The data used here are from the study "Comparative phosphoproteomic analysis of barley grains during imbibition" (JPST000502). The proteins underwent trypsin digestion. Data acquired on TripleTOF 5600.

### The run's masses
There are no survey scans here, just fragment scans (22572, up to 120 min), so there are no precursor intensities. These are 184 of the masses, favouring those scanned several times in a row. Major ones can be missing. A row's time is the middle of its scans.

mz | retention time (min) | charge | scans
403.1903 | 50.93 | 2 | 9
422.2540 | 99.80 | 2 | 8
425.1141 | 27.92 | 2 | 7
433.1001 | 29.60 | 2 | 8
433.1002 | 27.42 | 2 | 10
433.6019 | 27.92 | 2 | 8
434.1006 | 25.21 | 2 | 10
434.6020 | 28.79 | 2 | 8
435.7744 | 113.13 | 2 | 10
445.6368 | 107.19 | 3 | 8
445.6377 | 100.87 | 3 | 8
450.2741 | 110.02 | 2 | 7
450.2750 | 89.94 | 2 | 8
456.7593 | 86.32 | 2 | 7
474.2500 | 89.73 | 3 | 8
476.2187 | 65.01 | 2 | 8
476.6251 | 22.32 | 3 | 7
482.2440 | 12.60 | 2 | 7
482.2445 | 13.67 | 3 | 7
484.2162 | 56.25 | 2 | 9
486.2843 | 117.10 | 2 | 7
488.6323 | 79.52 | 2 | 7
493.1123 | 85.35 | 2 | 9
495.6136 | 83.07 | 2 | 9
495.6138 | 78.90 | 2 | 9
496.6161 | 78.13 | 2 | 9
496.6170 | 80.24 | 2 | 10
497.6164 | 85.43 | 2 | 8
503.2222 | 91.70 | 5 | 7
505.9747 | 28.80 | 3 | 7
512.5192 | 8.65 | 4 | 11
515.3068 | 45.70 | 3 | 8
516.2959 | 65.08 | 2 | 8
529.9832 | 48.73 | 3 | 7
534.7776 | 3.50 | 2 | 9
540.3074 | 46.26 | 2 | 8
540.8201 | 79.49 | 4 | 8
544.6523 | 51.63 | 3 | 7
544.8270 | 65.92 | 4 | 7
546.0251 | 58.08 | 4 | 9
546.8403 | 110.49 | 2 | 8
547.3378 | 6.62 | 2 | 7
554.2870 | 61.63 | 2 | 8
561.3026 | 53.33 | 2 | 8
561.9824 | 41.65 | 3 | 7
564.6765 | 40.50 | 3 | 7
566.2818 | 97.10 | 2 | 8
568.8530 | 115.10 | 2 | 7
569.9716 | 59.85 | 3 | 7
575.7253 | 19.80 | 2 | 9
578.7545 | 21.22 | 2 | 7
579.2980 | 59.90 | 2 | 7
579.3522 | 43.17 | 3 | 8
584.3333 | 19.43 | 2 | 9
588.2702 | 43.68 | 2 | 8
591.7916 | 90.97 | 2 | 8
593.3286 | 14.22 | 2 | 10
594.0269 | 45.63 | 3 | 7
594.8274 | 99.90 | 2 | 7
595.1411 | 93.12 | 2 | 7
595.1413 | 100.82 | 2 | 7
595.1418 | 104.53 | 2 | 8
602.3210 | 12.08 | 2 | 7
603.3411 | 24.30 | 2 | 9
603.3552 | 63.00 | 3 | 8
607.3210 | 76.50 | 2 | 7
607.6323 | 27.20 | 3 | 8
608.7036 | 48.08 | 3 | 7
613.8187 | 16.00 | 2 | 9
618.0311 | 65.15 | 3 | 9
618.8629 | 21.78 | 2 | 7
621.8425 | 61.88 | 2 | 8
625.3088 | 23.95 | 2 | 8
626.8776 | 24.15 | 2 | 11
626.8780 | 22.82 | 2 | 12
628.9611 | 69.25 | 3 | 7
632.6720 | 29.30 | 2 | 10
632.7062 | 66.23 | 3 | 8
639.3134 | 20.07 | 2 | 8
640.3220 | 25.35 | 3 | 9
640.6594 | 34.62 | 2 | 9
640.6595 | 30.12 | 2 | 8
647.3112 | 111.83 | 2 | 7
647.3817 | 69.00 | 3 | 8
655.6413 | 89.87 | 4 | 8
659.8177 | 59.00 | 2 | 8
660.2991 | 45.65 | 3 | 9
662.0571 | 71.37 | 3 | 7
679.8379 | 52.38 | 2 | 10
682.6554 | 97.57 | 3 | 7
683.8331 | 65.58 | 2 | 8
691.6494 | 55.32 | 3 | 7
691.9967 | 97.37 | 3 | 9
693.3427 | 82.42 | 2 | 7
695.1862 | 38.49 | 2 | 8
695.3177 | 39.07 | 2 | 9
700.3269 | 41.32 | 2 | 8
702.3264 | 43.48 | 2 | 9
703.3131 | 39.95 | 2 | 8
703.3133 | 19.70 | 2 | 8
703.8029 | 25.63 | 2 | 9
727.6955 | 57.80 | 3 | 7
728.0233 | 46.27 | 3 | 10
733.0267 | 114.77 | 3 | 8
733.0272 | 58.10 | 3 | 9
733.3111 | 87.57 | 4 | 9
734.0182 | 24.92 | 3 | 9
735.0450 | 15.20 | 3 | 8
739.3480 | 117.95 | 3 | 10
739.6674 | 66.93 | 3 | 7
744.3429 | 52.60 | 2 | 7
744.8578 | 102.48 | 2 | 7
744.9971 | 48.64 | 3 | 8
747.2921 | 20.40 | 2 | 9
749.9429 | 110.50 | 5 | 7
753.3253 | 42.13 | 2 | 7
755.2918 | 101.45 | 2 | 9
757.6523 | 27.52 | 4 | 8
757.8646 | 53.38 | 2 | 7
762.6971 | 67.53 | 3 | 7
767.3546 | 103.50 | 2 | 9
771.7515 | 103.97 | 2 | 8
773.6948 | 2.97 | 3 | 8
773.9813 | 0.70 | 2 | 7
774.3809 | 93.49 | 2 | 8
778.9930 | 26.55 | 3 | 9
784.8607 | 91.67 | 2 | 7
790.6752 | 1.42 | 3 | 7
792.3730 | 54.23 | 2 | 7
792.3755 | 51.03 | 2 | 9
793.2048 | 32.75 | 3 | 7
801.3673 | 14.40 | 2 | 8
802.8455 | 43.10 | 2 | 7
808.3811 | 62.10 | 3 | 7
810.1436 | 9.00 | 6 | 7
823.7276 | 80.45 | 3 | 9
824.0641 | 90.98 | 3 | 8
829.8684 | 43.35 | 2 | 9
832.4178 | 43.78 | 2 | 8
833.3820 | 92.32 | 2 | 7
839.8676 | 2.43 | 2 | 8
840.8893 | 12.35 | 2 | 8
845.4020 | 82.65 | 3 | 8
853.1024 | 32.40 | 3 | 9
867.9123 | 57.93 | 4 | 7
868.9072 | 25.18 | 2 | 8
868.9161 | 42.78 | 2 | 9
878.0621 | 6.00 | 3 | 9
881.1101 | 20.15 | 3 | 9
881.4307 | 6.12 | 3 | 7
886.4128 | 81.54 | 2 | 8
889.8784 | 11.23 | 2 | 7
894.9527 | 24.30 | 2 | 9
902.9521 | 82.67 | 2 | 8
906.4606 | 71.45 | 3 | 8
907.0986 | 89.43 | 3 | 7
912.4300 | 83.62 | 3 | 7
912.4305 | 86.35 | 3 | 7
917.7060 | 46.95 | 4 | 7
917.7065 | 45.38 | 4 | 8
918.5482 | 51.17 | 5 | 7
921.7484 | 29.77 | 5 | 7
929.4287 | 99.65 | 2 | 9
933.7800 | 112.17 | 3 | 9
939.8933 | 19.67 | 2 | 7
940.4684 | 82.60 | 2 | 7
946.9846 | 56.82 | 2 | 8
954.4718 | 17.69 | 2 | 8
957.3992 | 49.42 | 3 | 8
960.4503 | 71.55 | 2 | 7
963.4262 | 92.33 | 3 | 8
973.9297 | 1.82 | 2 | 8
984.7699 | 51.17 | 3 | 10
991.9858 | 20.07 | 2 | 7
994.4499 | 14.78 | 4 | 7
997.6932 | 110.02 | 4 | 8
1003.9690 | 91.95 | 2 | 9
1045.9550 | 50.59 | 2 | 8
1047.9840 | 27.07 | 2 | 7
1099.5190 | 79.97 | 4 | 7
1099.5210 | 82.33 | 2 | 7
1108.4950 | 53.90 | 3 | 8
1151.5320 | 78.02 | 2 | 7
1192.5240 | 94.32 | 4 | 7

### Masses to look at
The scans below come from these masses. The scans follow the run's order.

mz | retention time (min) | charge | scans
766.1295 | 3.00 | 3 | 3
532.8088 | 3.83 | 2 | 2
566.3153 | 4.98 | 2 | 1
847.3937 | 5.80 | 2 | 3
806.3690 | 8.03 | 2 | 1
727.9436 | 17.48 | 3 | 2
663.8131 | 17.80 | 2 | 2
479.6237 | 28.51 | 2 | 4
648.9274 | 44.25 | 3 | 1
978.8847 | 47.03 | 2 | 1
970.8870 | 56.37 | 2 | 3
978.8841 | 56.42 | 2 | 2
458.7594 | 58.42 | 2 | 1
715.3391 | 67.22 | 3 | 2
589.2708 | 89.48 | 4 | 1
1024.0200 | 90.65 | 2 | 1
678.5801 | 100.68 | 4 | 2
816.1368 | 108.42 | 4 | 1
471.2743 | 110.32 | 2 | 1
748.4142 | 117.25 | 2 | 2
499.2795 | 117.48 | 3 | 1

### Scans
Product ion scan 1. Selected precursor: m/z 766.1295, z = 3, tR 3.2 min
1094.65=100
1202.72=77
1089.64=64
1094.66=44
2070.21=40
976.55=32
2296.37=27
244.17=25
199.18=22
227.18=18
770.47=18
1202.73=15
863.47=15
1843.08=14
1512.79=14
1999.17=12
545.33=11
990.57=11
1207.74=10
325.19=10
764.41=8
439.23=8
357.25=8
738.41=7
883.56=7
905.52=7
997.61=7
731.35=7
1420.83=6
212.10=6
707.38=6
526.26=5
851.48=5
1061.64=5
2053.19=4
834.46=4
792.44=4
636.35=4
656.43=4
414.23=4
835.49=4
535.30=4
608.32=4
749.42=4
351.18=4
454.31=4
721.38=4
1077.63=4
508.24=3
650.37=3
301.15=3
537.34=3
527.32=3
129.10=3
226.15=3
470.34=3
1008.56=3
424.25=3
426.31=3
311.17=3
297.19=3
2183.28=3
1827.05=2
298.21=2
Top candidate: LLAGVTIAHGGVIPNINSVLLPK - secure, 99%
Peaks accounted for: 244.17 is y2, 357.25 is y3, 470.34 is y4, 656.43 is y6, 770.47 is y7, 883.56 is y8, 997.61 is y9, 1094.66 is y10, 1207.74 is y11, 1420.83 is y14, 1843.08 is y18, 1999.17 is y20, 2070.21 is y21, 2183.28 is y22, 227.18 is b2, 298.21 is b3, 454.31 is b5, 990.57 is b11, 1089.64 is b12, 545.33 is b12++, 1202.73 is b13, 1827.05 is b19, 2053.19 is b21, 226.15 is y2-H2O, 1077.63 is y10-NH3, 537.34 is b6-H2O, 905.52 is b19-NH3++, 199.18 is a2, 426.31 is a5, 1061.64 is a12, 2296.37 is precursor, 212.10 is internal-PN, 301.15 is internal-NSV, 351.18 is internal-HGGV, 414.23 is internal-INSV, 439.23 is internal-PNIN, 526.26 is internal-PNINS

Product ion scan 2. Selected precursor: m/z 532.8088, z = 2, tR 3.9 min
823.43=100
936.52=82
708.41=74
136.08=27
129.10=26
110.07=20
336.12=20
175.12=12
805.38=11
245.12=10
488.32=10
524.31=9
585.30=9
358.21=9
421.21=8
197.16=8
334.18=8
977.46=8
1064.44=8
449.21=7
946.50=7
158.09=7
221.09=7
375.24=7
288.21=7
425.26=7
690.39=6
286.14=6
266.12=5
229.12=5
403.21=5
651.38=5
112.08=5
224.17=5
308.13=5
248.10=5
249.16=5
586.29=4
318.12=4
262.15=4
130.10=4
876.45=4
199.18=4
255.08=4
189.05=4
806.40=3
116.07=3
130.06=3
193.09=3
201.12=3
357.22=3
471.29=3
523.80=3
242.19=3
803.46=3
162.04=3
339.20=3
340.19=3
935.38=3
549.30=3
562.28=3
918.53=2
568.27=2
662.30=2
Top candidate: KLDGYLLSR - secure, 99%
Peaks accounted for: 175.12 is y1, 375.24 is y3, 488.32 is y4, 651.38 is y5, 708.41 is y6, 823.43 is y7, 936.52 is y8, 242.19 is b2, 357.22 is b3, 690.39 is b6, 803.46 is b7, 245.12 is y2-NH3, 358.21 is y3-NH3, 471.29 is y4-NH3, 806.40 is y7-NH3, 403.21 is y7-H2O++, 224.17 is b2-H2O, 339.20 is b3-H2O, 340.19 is b3-NH3, 523.80 is precursor-H2O++, 286.14 is internal-LDG, 334.18 is internal-GYL, 336.12 is internal-DGY, 449.21 is internal-LDGY, 136.08 is immonium Y

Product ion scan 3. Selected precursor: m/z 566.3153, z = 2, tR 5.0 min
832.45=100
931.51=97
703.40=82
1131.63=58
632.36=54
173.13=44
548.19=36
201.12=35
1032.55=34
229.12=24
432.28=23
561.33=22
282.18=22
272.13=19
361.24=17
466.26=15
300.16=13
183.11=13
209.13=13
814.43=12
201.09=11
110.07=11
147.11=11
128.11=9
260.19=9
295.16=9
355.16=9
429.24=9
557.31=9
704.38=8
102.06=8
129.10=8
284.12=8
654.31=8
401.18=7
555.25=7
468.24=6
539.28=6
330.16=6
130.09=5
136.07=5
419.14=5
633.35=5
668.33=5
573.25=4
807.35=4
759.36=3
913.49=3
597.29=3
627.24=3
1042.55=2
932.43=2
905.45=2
Top candidate: VTVEAAEATLK - secure, 99%
Peaks accounted for: 147.11 is y1, 260.19 is y2, 361.24 is y3, 432.28 is y4, 561.33 is y5, 632.36 is y6, 703.40 is y7, 832.45 is y8, 931.51 is y9, 466.26 is y9++, 1032.55 is y10, 201.12 is b2, 429.24 is b4, 129.10 is y1-H2O, 814.43 is y8-H2O, 913.49 is y9-H2O, 183.11 is b2-H2O, 282.18 is b3-H2O, 173.13 is a2, 557.31 is precursor-H2O++, 1131.63 is precursor, 201.09 is internal-EA, 229.12 is internal-VE, 272.13 is internal-EAA

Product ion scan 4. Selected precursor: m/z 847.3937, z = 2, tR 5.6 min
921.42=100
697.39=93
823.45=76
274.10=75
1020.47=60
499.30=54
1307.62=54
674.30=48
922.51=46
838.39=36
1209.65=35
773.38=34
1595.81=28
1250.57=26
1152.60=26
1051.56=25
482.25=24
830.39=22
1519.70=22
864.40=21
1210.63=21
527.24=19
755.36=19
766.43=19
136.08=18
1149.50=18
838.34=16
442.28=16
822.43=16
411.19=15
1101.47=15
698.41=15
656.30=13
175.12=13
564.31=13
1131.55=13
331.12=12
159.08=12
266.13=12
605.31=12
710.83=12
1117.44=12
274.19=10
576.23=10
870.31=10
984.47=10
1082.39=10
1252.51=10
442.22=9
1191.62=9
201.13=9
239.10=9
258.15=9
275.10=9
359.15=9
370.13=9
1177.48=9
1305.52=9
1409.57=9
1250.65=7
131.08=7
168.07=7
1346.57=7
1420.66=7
Top candidate: SADLGTEVGS(+79.97)PTGPAVR - secure, 99%
Peaks accounted for: 175.12 is y1, 274.19 is y2, 442.28 is y4, 499.30 is y5, 697.39 is y7, 864.40 is y8, 921.42 is y9, 1020.47 is y10, 1250.57 is y12, 1307.62 is y13, 1420.66 is y14, 710.83 is y14++, 274.10 is b3, 674.30 is b7, 773.38 is b8, 830.39 is b9, 1252.51 is b13, 766.43 is y8-H3PO4, 823.45 is y9-H3PO4, 922.51 is y10-H3PO4, 1051.56 is y11-H3PO4, 1152.60 is y12-H3PO4, 1209.65 is y13-H3PO4, 605.31 is y13-H3PO4++, 527.24 is b6-H2O, 656.30 is b7-H2O, 755.36 is b8-H2O, 1177.48 is b12-H2O, 131.08 is a2, 838.39 is precursor-H2O++

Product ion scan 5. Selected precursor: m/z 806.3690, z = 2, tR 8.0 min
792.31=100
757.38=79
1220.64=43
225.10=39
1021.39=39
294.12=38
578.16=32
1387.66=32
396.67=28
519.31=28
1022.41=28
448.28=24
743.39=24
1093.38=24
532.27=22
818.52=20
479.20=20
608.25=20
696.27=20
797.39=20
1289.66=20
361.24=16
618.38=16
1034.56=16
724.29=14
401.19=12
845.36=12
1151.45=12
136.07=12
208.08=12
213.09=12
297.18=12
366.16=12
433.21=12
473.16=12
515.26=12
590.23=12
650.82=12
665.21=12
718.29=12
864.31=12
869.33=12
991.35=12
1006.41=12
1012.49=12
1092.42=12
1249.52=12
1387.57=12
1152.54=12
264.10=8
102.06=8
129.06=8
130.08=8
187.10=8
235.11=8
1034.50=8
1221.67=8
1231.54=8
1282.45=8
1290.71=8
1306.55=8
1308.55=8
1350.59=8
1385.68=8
Top candidate: SHS(+79.97)GESESIVASTLK - secure, 98%
Peaks accounted for: 361.24 is y3, 448.28 is y4, 519.31 is y5, 618.38 is y6, 1034.56 is y10, 1220.64 is y12, 1387.66 is y13, 225.10 is b2, 578.16 is b5, 665.21 is b6, 1289.66 is y13-H3PO4, 294.12 is b3-H3PO4, 696.27 is b7-H3PO4, 757.38 is precursor-H3PO4++

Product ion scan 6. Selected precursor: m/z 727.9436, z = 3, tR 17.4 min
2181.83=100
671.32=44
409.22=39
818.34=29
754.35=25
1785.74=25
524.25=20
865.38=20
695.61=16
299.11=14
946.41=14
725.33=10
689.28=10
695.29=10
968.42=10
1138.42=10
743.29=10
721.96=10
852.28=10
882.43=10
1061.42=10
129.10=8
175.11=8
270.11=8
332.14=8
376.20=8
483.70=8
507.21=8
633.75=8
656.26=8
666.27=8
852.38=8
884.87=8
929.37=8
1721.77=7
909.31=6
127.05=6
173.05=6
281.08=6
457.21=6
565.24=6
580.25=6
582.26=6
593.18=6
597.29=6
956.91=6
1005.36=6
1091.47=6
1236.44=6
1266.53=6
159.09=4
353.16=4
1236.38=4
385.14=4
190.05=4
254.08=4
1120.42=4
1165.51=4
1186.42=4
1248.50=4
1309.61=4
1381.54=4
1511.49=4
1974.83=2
Top candidate: GDGS(+79.97)PSRDGPDDQM(+15.99)FDSFR - probable, 90%; GDGSPS(+79.97)RDGPDDQM(+15.99)FDSFR - outside chance, 5%
Peaks accounted for (first sequence): 409.22 is y3, 524.25 is y4, 671.32 is y5, 818.34 is y6, 946.41 is y7, 1061.42 is y8, 1785.74 is y15, 173.05 is b2, 852.28 is b8, 909.31 is b9, 1511.49 is b14, 507.21 is y4-NH3, 754.35 is y6-CH4SO, 929.37 is y7-NH3, 1266.53 is y11-CH4SO, 884.87 is y15-NH3++, 1138.42 is b12-H3PO4, 633.75 is b13-H3PO4++, 695.29 is precursor-H3PO4+++, 270.11 is internal-DGP

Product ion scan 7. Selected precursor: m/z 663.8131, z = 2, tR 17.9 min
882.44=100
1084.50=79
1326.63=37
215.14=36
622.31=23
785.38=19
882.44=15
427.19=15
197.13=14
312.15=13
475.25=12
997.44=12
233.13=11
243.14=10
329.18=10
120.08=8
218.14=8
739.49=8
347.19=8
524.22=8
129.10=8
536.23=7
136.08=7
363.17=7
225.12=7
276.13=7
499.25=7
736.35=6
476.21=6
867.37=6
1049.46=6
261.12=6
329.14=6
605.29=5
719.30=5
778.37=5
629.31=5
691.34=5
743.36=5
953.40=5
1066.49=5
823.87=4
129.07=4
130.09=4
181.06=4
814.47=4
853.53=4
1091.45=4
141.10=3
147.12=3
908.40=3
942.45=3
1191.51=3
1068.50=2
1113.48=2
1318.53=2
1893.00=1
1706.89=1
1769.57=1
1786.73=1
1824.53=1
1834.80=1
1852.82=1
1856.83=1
Top candidate: EISDPYFQEAK - secure, 99%
Peaks accounted for: 347.19 is y3, 475.25 is y4, 622.31 is y5, 785.38 is y6, 882.44 is y7, 1084.50 is y9, 243.14 is b2, 130.09 is y1-NH3, 329.18 is y3-H2O, 605.29 is y5-NH3, 1066.49 is y9-H2O, 225.12 is b2-H2O, 312.15 is b3-H2O, 427.19 is b4-H2O, 1091.45 is b9-H2O, 215.14 is a2, 1326.63 is precursor, 233.13 is internal-PY-CO, 261.12 is internal-PY, 276.13 is internal-FQ, 476.21 is internal-FQEA, 120.08 is immonium F, 136.08 is immonium Y

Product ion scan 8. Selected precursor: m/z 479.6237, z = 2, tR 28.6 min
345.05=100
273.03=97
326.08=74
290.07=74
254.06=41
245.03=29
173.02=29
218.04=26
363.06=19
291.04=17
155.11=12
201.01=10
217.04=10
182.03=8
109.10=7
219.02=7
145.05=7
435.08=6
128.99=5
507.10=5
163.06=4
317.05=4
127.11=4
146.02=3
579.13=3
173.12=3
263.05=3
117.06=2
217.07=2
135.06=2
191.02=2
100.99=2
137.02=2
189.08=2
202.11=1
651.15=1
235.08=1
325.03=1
Top candidate: unassigned

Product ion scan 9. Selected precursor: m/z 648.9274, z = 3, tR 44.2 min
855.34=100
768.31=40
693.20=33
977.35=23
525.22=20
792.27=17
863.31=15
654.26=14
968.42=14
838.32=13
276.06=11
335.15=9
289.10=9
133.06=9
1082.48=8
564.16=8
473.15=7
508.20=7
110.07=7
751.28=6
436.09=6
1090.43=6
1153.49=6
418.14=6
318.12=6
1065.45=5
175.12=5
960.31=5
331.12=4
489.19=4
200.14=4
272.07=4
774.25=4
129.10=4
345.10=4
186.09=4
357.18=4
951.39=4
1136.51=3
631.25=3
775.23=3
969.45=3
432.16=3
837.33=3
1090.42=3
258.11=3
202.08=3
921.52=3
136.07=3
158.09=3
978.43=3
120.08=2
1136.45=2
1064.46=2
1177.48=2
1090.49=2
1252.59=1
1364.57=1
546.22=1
Top candidate: DC(+57.02)C(+57.02)QEVANISNEW(+3.99)C(+57.02)R - probable, 90%
Peaks accounted for: 175.12 is y1, 335.15 is y2, 525.22 is y3, 654.26 is y4, 768.31 is y5, 855.34 is y6, 968.42 is y7, 1082.48 is y8, 1153.49 is y9, 1252.59 is y10, 276.06 is b2, 436.09 is b3, 564.16 is b4, 693.20 is b5, 792.27 is b6, 863.31 is b7, 977.35 is b8, 1090.43 is b9, 1177.48 is b10, 158.09 is y1-NH3, 318.12 is y2-NH3, 508.20 is y3-NH3, 751.28 is y5-NH3, 837.33 is y6-H2O, 838.32 is y6-NH3, 951.39 is y7-NH3, 1064.46 is y8-H2O, 1065.45 is y8-NH3, 1364.57 is y11-NH3, 774.25 is b6-H2O, 775.23 is b6-NH3, 960.31 is b8-NH3, 186.09 is internal-AN, 202.08 is internal-SN, 258.11 is internal-QE, 289.10 is internal-C(+57.02)Q, 357.18 is internal-QEV, 418.14 is internal-C(+57.02)QE

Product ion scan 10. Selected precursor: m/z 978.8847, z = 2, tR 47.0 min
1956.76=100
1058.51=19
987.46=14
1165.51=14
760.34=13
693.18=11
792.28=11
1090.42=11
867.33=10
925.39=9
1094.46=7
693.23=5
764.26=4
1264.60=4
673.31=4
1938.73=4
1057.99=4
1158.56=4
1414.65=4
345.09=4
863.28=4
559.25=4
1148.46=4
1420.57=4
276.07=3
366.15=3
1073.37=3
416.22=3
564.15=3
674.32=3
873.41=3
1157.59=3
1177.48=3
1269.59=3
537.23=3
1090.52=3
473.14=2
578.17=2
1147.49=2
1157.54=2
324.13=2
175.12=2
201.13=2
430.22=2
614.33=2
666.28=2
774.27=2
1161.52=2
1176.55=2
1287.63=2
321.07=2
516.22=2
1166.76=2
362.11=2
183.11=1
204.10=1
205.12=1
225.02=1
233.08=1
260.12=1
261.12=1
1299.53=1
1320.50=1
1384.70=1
Against scan 9, the neutral mass is about 11.99 Da heavier. The peaks in common include that scan's b2, b4, b5, b9, b10 and y1. Moved by the same mass: scan 9's y6 to 867.33, y8 to 1094.46.
Top candidate: DC(+57.02)C(+57.02)QEVANISNEW(+15.99)C(+57.02)R - probable, 85%
Peaks accounted for: 175.12 is y1, 537.23 is y3, 867.33 is y6, 1094.46 is y8, 1165.51 is y9, 276.07 is b2, 564.15 is b4, 693.18 is b5, 1090.42 is b9, 1177.48 is b10, 1420.57 is b12, 1147.49 is y9-H2O, 1148.46 is y9-NH3, 774.27 is b6-H2O, 1956.76 is precursor, 578.17 is internal-C(+57.02)C(+57.02)QE

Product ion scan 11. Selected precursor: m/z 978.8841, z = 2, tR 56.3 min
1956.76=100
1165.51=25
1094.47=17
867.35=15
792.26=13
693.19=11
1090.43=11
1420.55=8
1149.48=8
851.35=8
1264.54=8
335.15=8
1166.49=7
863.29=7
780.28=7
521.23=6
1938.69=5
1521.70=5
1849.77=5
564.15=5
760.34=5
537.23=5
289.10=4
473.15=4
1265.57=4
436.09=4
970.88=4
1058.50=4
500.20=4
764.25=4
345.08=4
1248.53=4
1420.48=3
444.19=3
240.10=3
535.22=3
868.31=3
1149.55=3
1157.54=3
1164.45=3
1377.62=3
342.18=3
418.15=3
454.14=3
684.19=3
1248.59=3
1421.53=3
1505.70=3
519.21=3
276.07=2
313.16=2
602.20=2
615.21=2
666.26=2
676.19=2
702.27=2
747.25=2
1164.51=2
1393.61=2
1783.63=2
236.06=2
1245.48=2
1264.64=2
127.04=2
Same precursor as scan 10, but 9 min later. Shared peaks include that scan's b4, b5, b9, b12, y3, y6, y8 and y9.
Top candidate: DC(+57.02)C(+57.02)QEVANISNEW(+15.99)C(+57.02)R - probable, 90%
Peaks accounted for: 335.15 is y2, 537.23 is y3, 666.26 is y4, 867.35 is y6, 1094.47 is y8, 1165.51 is y9, 1393.61 is y11, 1521.70 is y12, 276.07 is b2, 436.09 is b3, 564.15 is b4, 693.19 is b5, 792.26 is b6, 863.29 is b7, 1090.43 is b9, 1420.55 is b12, 1956.76 is precursor

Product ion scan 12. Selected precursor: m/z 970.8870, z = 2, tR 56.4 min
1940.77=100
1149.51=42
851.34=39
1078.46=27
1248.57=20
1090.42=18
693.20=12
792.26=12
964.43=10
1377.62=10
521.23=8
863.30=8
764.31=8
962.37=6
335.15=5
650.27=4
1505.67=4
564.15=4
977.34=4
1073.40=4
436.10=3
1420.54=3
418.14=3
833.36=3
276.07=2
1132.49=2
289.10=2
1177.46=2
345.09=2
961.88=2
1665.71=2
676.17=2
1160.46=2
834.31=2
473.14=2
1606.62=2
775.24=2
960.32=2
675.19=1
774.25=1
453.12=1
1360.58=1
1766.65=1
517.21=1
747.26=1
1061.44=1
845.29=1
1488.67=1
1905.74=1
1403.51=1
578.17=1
Compared with scan 9, the neutral mass is about 4.00 Da lighter. Recurring here: scan 9's b4, b5, b6, b7, b8, b9, b10 and y2. Moved by the same mass: that scan's y3 to 521.23, y4 to 650.27, y5 to 764.31, y6 to 851.34, y7 to 964.43.
Top candidate: DC(+57.02)C(+57.02)QEVANISNEWC(+57.02)R - secure, 99%
Peaks accounted for: 335.15 is y2, 521.23 is y3, 650.27 is y4, 764.31 is y5, 851.34 is y6, 964.43 is y7, 1078.46 is y8, 1149.51 is y9, 1248.57 is y10, 1377.62 is y11, 1505.67 is y12, 1665.71 is y13, 833.36 is y13++, 276.07 is b2, 436.10 is b3, 564.15 is b4, 693.20 is b5, 792.26 is b6, 863.30 is b7, 977.34 is b8, 1090.42 is b9, 1177.46 is b10, 1420.54 is b12, 1606.62 is b13, 1766.65 is b14, 834.31 is y6-NH3, 1061.44 is y8-NH3, 1132.49 is y9-NH3, 1360.58 is y11-NH3, 1488.67 is y12-NH3, 675.19 is b5-H2O, 676.17 is b5-NH3, 774.25 is b6-H2O, 775.24 is b6-NH3, 845.29 is b7-H2O, 960.32 is b8-NH3, 1073.40 is b9-NH3, 1403.51 is b12-NH3, 961.88 is precursor-H2O++, 962.37 is precursor-NH3++, 1940.77 is precursor, 289.10 is internal-C(+57.02)Q, 418.14 is internal-C(+57.02)QE, 517.21 is internal-C(+57.02)QEV

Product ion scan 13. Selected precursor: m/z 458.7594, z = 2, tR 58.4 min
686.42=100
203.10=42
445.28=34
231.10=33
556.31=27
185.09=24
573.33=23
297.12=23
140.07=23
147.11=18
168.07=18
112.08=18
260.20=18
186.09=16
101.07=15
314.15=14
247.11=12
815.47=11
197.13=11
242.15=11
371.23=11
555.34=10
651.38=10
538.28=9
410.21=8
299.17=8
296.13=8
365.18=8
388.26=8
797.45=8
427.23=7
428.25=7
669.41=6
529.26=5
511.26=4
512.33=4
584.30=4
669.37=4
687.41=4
Top candidate: TELQGQLK - secure, 99%
Peaks accounted for: 147.11 is y1, 260.20 is y2, 388.26 is y3, 445.28 is y4, 573.33 is y5, 686.42 is y6, 815.47 is y7, 231.10 is b2, 529.26 is b5, 371.23 is y3-NH3, 428.25 is y4-NH3, 556.31 is y5-NH3, 797.45 is y7-H2O, 511.26 is b5-H2O, 203.10 is a2, 186.09 is internal-QG, 242.15 is internal-LQ, 299.17 is internal-LQG, 314.15 is internal-QGQ, 101.07 is immonium Q

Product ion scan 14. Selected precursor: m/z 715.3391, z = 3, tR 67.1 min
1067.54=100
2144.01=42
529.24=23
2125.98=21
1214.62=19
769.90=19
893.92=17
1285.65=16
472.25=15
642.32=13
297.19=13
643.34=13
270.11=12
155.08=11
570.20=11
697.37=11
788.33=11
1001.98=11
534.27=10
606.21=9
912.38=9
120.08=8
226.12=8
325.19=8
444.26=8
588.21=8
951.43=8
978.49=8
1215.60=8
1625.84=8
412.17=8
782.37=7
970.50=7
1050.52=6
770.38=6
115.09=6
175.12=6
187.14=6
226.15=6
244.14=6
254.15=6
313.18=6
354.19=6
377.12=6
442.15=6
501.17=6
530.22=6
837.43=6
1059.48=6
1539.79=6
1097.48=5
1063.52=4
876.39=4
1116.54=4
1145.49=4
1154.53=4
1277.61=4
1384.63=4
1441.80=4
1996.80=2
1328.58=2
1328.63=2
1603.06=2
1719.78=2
Top candidate: AATDC(+57.02)SPGVAFPTNLLGHC(+57.02)R - probable, 90%
Peaks accounted for: 175.12 is y1, 529.24 is y4, 642.32 is y5, 970.50 is y8, 1067.54 is y9, 534.27 is y9++, 1214.62 is y10, 1285.65 is y11, 643.34 is y11++, 769.90 is y14++, 1625.84 is y15, 606.21 is b6, 1050.52 is y9-NH3, 226.12 is b3-H2O, 501.17 is b5-H2O, 588.21 is b6-H2O, 912.38 is b10-H2O, 1059.48 is b11-H2O, 115.09 is a2, 2144.01 is precursor, 254.15 is internal-PGV, 120.08 is immonium F

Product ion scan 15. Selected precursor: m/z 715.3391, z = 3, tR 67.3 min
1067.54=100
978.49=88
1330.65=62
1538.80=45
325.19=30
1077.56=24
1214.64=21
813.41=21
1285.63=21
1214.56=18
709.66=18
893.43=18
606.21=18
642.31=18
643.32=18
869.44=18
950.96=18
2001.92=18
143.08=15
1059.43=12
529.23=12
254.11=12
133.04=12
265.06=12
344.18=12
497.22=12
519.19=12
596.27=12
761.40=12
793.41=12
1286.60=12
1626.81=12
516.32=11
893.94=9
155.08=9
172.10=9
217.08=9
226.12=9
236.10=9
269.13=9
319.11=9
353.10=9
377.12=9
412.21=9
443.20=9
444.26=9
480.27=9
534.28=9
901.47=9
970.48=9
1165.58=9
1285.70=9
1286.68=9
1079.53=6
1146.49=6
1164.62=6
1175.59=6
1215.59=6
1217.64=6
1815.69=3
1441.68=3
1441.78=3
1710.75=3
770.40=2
The same precursor as scan 14 and at about the same time. Shared peaks include scan 14's b6, y4, y5, y9, y9++ and y11.
Top candidate: AATDC(+57.02)SPGVAFPTNLLGHC(+57.02)R - secure, 99%
Peaks accounted for: 529.23 is y4, 642.31 is y5, 869.44 is y7, 970.48 is y8, 1067.54 is y9, 534.28 is y9++, 1285.63 is y11, 643.32 is y11++, 1538.80 is y14, 813.41 is y15++, 893.43 is y16++, 950.96 is y17++, 2001.92 is y18, 143.08 is b2, 519.19 is b5, 606.21 is b6, 226.12 is b3-H2O, 709.66 is precursor-NH3+++

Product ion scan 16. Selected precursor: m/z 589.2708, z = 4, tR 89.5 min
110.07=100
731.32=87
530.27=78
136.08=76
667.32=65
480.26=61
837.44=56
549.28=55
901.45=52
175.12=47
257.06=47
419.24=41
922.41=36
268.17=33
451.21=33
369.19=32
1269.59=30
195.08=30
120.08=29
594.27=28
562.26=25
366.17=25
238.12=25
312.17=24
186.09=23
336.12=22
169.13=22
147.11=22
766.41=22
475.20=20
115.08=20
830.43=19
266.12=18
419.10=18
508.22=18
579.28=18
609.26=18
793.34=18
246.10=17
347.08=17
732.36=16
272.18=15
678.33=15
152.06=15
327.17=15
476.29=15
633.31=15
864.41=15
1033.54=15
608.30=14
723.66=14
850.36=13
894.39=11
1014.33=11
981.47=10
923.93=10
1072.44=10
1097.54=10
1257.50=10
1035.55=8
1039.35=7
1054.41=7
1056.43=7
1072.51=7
Top candidate: GQQGHAVDEYGDPVAVHGSM(+15.99)GAR - secure, 99%
Peaks accounted for: 175.12 is y1, 594.27 is y6, 731.32 is y7, 366.17 is y7++, 901.45 is y9, 451.21 is y9++, 1097.54 is y11, 549.28 is y11++, 1269.59 is y13, 923.93 is y18++, 723.66 is y21+++, 186.09 is b2, 508.22 is b5, 678.33 is b7, 793.34 is b8, 922.41 is b9, 1257.50 is b12, 530.27 is y6-CH4SO, 266.12 is internal-GHA, 268.17 is internal-PVA, 336.12 is internal-YGD, 110.07 is immonium H, 136.08 is immonium Y

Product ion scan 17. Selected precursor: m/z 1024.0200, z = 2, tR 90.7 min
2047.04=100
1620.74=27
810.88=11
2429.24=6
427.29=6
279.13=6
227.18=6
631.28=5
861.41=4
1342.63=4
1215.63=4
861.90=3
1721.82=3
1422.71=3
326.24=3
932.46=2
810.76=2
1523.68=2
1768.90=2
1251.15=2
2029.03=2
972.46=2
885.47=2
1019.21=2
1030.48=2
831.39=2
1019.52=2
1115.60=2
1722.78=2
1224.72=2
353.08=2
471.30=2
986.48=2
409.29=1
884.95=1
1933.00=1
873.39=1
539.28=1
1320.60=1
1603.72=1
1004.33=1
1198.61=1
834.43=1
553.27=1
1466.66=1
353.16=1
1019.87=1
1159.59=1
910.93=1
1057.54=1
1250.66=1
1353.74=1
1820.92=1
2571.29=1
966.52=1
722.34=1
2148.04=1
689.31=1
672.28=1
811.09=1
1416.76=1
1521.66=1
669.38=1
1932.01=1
Top candidate: ILVTPGFC(+57.02)NLTTVHNTPY - secure, 99%
Peaks accounted for: 279.13 is y2, 631.28 is y5, 831.39 is y7, 932.46 is y8, 1159.59 is y10, 1466.66 is y12, 1523.68 is y13, 1620.74 is y14, 810.88 is y14++, 1721.82 is y15, 861.41 is y15++, 910.93 is y16++, 227.18 is b2, 326.24 is b3, 427.29 is b4, 1115.60 is b10, 1416.76 is b13, 834.43 is b15++, 1768.90 is b16, 884.95 is b16++, 1603.72 is y14-NH3, 409.29 is b4-H2O, 1198.61 is b11-H2O, 2047.04 is precursor, 353.16 is internal-HNT

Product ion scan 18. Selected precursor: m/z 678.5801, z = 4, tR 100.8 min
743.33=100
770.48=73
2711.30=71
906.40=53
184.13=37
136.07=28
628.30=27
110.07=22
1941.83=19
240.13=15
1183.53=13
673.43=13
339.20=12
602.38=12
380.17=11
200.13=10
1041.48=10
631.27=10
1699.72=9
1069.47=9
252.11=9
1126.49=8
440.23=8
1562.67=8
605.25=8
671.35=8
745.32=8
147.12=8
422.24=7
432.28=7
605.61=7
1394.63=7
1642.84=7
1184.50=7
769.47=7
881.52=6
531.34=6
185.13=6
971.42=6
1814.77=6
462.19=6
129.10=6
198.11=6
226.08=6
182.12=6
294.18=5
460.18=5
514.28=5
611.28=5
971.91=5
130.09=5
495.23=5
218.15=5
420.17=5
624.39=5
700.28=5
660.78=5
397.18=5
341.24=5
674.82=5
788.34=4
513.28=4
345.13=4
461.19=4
Top candidate: AIRGDDDYYGGHGQGHNQPAAVTLAK - secure, 99%
Peaks accounted for: 432.28 is y4, 531.34 is y5, 602.38 is y6, 673.43 is y7, 770.48 is y8, 1642.84 is y17, 185.13 is b2, 513.28 is b5, 628.30 is b6, 743.33 is b7, 906.40 is b8, 1069.47 is b9, 1126.49 is b10, 660.78 is b12++, 1562.67 is b15, 1699.72 is b16, 605.25 is b17+++, 1941.83 is b18, 971.42 is b18++, 130.09 is y1-NH3, 881.52 is y9-NH3, 611.28 is b6-NH3, 2711.30 is precursor, 240.13 is internal-PAA, 339.20 is internal-PAAV, 380.17 is internal-HNQ, 110.07 is immonium H, 136.07 is immonium Y

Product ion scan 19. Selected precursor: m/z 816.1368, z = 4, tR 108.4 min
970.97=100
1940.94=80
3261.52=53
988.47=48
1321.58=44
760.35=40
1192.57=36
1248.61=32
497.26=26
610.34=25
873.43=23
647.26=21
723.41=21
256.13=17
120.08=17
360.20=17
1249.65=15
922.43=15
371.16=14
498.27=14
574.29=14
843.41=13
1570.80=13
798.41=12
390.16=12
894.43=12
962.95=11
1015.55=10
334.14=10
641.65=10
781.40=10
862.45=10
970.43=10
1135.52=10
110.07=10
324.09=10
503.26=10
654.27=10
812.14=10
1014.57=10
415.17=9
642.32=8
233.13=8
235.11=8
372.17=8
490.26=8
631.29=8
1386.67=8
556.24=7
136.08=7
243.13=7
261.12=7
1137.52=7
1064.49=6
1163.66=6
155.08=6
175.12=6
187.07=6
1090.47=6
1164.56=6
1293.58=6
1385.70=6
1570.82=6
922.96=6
Top candidate: LPYEAGEIDFGEPGTN(+0.98)GQHSFYQLIHQGR - probable, 85%; LPYEAGEIDFGEPGTNGQHSFYQ(+0.98)LIHQGR - outside chance, 10%
Peaks accounted for (first sequence): 175.12 is y1, 360.20 is y3, 497.26 is y4, 610.34 is y5, 723.41 is y6, 1014.57 is y8, 1385.70 is y11, 1570.80 is y13, 843.41 is y14++, 922.43 is y16++, 1940.94 is y17, 970.97 is y17++, 1137.52 is y20++, 503.26 is b4, 574.29 is b5, 760.35 is b7, 873.43 is b8, 988.47 is b9, 1135.52 is b10, 1192.57 is b11, 1321.58 is b12, 1164.56 is a11, 3261.52 is precursor, 155.08 is internal-PG, 187.07 is internal-GE, 235.11 is internal-SF, 243.13 is internal-EI, 256.13 is internal-PGT, 371.16 is internal-PGTN(+0.98), 372.17 is internal-HSF, 390.16 is internal-PYE, 556.24 is internal-PGTN(+0.98)GQ, 110.07 is immonium H, 120.08 is immonium F, 136.08 is immonium Y

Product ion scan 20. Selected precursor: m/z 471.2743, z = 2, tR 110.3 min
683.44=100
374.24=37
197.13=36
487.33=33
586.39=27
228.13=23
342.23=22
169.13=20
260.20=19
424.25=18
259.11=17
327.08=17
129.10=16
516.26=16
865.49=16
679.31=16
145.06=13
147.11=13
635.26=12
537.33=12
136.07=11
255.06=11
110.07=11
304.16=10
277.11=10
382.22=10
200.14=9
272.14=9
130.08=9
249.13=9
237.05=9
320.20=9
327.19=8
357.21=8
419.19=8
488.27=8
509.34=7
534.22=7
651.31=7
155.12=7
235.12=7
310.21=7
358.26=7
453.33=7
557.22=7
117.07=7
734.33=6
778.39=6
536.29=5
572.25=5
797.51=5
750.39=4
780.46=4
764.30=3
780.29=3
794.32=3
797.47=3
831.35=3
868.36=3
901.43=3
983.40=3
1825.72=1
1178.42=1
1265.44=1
Top candidate: SGNPVINLK - secure, 99%
Peaks accounted for: 147.11 is y1, 260.20 is y2, 374.24 is y3, 487.33 is y4, 586.39 is y5, 683.44 is y6, 342.23 is y6++, 259.11 is b3, 129.10 is y1-H2O, 130.08 is y1-NH3, 357.21 is y3-NH3, 780.46 is y7-NH3, 117.07 is a2, 310.21 is internal-PVI, 424.25 is internal-NPVI

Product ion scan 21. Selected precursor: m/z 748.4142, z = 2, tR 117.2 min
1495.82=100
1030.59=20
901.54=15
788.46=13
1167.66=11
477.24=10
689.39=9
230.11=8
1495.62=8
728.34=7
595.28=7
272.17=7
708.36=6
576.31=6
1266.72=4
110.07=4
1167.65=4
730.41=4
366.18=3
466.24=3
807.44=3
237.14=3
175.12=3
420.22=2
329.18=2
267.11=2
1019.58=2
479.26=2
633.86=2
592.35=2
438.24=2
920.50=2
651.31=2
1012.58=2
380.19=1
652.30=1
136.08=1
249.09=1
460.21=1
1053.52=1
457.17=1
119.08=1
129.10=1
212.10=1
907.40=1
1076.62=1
Top candidate: TQVHEIVLVGGSTR - secure, 99%
Peaks accounted for: 175.12 is y1, 420.22 is y4, 477.24 is y5, 576.31 is y6, 689.39 is y7, 788.46 is y8, 901.54 is y9, 1030.59 is y10, 1167.65 is y11, 1266.72 is y12, 633.86 is y12++, 230.11 is b2, 329.18 is b3, 466.24 is b4, 595.28 is b5, 708.36 is b6, 807.44 is b7, 1019.58 is b9, 1076.62 is b10, 460.21 is y5-NH3, 1012.58 is y10-H2O, 212.10 is b2-H2O, 438.24 is a4, 1495.82 is precursor, 237.14 is internal-VH, 267.11 is internal-HE, 366.18 is internal-VHE, 380.19 is internal-HEI, 479.26 is internal-VHEI, 110.07 is immonium H

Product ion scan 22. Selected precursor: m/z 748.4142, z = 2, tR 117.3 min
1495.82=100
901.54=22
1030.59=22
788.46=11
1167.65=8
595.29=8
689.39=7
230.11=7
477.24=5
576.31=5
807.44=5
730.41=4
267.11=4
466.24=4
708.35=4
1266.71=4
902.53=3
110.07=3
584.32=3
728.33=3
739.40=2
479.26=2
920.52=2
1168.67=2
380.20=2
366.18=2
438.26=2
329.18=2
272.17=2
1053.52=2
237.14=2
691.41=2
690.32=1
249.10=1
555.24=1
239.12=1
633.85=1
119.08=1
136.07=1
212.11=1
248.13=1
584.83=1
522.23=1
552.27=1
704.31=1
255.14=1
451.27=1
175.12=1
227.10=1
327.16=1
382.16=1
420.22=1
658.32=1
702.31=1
The same precursor as scan 21 and at about the same time. Shared peaks include that scan's y6, y7, y8, y9, y10, y11, y12 and y12++.
Top candidate: TQVHEIVLVGGSTR - secure, 99%
Peaks accounted for: 175.12 is y1, 420.22 is y4, 477.24 is y5, 576.31 is y6, 689.39 is y7, 788.46 is y8, 901.54 is y9, 451.27 is y9++, 1030.59 is y10, 1167.65 is y11, 584.32 is y11++, 1266.71 is y12, 633.85 is y12++, 230.11 is b2, 329.18 is b3, 466.24 is b4, 595.29 is b5, 807.44 is b7, 920.52 is b8, 212.11 is b2-H2O, 739.40 is precursor-H2O++, 1495.82 is precursor, 237.14 is internal-VH, 249.10 is internal-HE-H2O, 267.11 is internal-HE, 366.18 is internal-VHE, 479.26 is internal-VHEI, 110.07 is immonium H

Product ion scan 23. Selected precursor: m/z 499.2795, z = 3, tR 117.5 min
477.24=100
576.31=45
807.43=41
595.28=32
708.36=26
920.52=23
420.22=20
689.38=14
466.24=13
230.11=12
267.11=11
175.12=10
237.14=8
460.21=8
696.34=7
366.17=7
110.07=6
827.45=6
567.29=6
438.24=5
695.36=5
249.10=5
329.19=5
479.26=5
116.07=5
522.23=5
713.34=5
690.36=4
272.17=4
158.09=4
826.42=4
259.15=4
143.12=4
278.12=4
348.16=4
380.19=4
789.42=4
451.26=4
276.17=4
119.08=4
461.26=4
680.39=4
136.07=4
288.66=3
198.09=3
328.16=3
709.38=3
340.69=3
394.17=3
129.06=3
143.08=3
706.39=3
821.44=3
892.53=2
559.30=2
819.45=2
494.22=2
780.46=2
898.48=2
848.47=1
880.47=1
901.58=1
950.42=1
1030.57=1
The same neutral mass as scan 21, in a different charge state and at about the same time. Recurring here: scan 21's b5, b6, b7, y1, y4, y5, y6 and y7.
Top candidate: TQVHEIVLVGGSTR - favoured, 80%; SQIHEIVLVGGSTR - outside chance, 15%
Peaks accounted for (first sequence): 175.12 is y1, 276.17 is y2, 420.22 is y4, 477.24 is y5, 576.31 is y6, 288.66 is y6++, 689.38 is y7, 230.11 is b2, 329.19 is b3, 466.24 is b4, 595.28 is b5, 708.36 is b6, 807.43 is b7, 920.52 is b8, 158.09 is y1-NH3, 460.21 is y5-NH3, 690.36 is b6-H2O, 789.42 is b7-H2O, 438.24 is a4, 567.29 is a5, 892.53 is a8, 237.14 is internal-VH, 348.16 is internal-VHE-H2O, 366.17 is internal-VHE, 380.19 is internal-HEI, 479.26 is internal-VHEI, 110.07 is immonium H

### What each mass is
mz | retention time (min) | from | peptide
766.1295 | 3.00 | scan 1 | LLAGVTIAHGGVIPNINSVLLPK
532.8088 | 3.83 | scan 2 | KLDGYLLSR
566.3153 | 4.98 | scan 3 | VTVEAAEATLK
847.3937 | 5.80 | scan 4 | SADLGTEVGS(+79.97)PTGPAVR
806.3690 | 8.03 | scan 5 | SHS(+79.97)GESESIVASTLK
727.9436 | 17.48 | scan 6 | GDGS(+79.97)PSRDGPDDQM(+15.99)FDSFR (site uncertain)
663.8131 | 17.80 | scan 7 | EISDPYFQEAK
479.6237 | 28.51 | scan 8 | not assigned
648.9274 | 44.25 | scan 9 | DC(+57.02)C(+57.02)QEVANISNEW(+3.99)C(+57.02)R
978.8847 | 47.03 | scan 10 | DC(+57.02)C(+57.02)QEVANISNEW(+15.99)C(+57.02)R
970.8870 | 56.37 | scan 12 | DC(+57.02)C(+57.02)QEVANISNEWC(+57.02)R
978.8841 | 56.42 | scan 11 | DC(+57.02)C(+57.02)QEVANISNEW(+15.99)C(+57.02)R
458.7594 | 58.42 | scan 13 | TELQGQLK
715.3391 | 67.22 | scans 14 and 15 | AATDC(+57.02)SPGVAFPTNLLGHC(+57.02)R
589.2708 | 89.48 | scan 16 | GQQGHAVDEYGDPVAVHGSM(+15.99)GAR
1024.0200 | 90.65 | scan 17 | ILVTPGFC(+57.02)NLTTVHNTPY
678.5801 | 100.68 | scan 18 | AIRGDDDYYGGHGQGHNQPAAVTLAK
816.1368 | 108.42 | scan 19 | LPYEAGEIDFGEPGTN(+0.98)GQHSFYQLIHQGR (site uncertain)
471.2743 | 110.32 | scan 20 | SGNPVINLK
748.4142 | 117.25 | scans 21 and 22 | TQVHEIVLVGGSTR
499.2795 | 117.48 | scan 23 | TQVHEIVLVGGSTR (uncertain)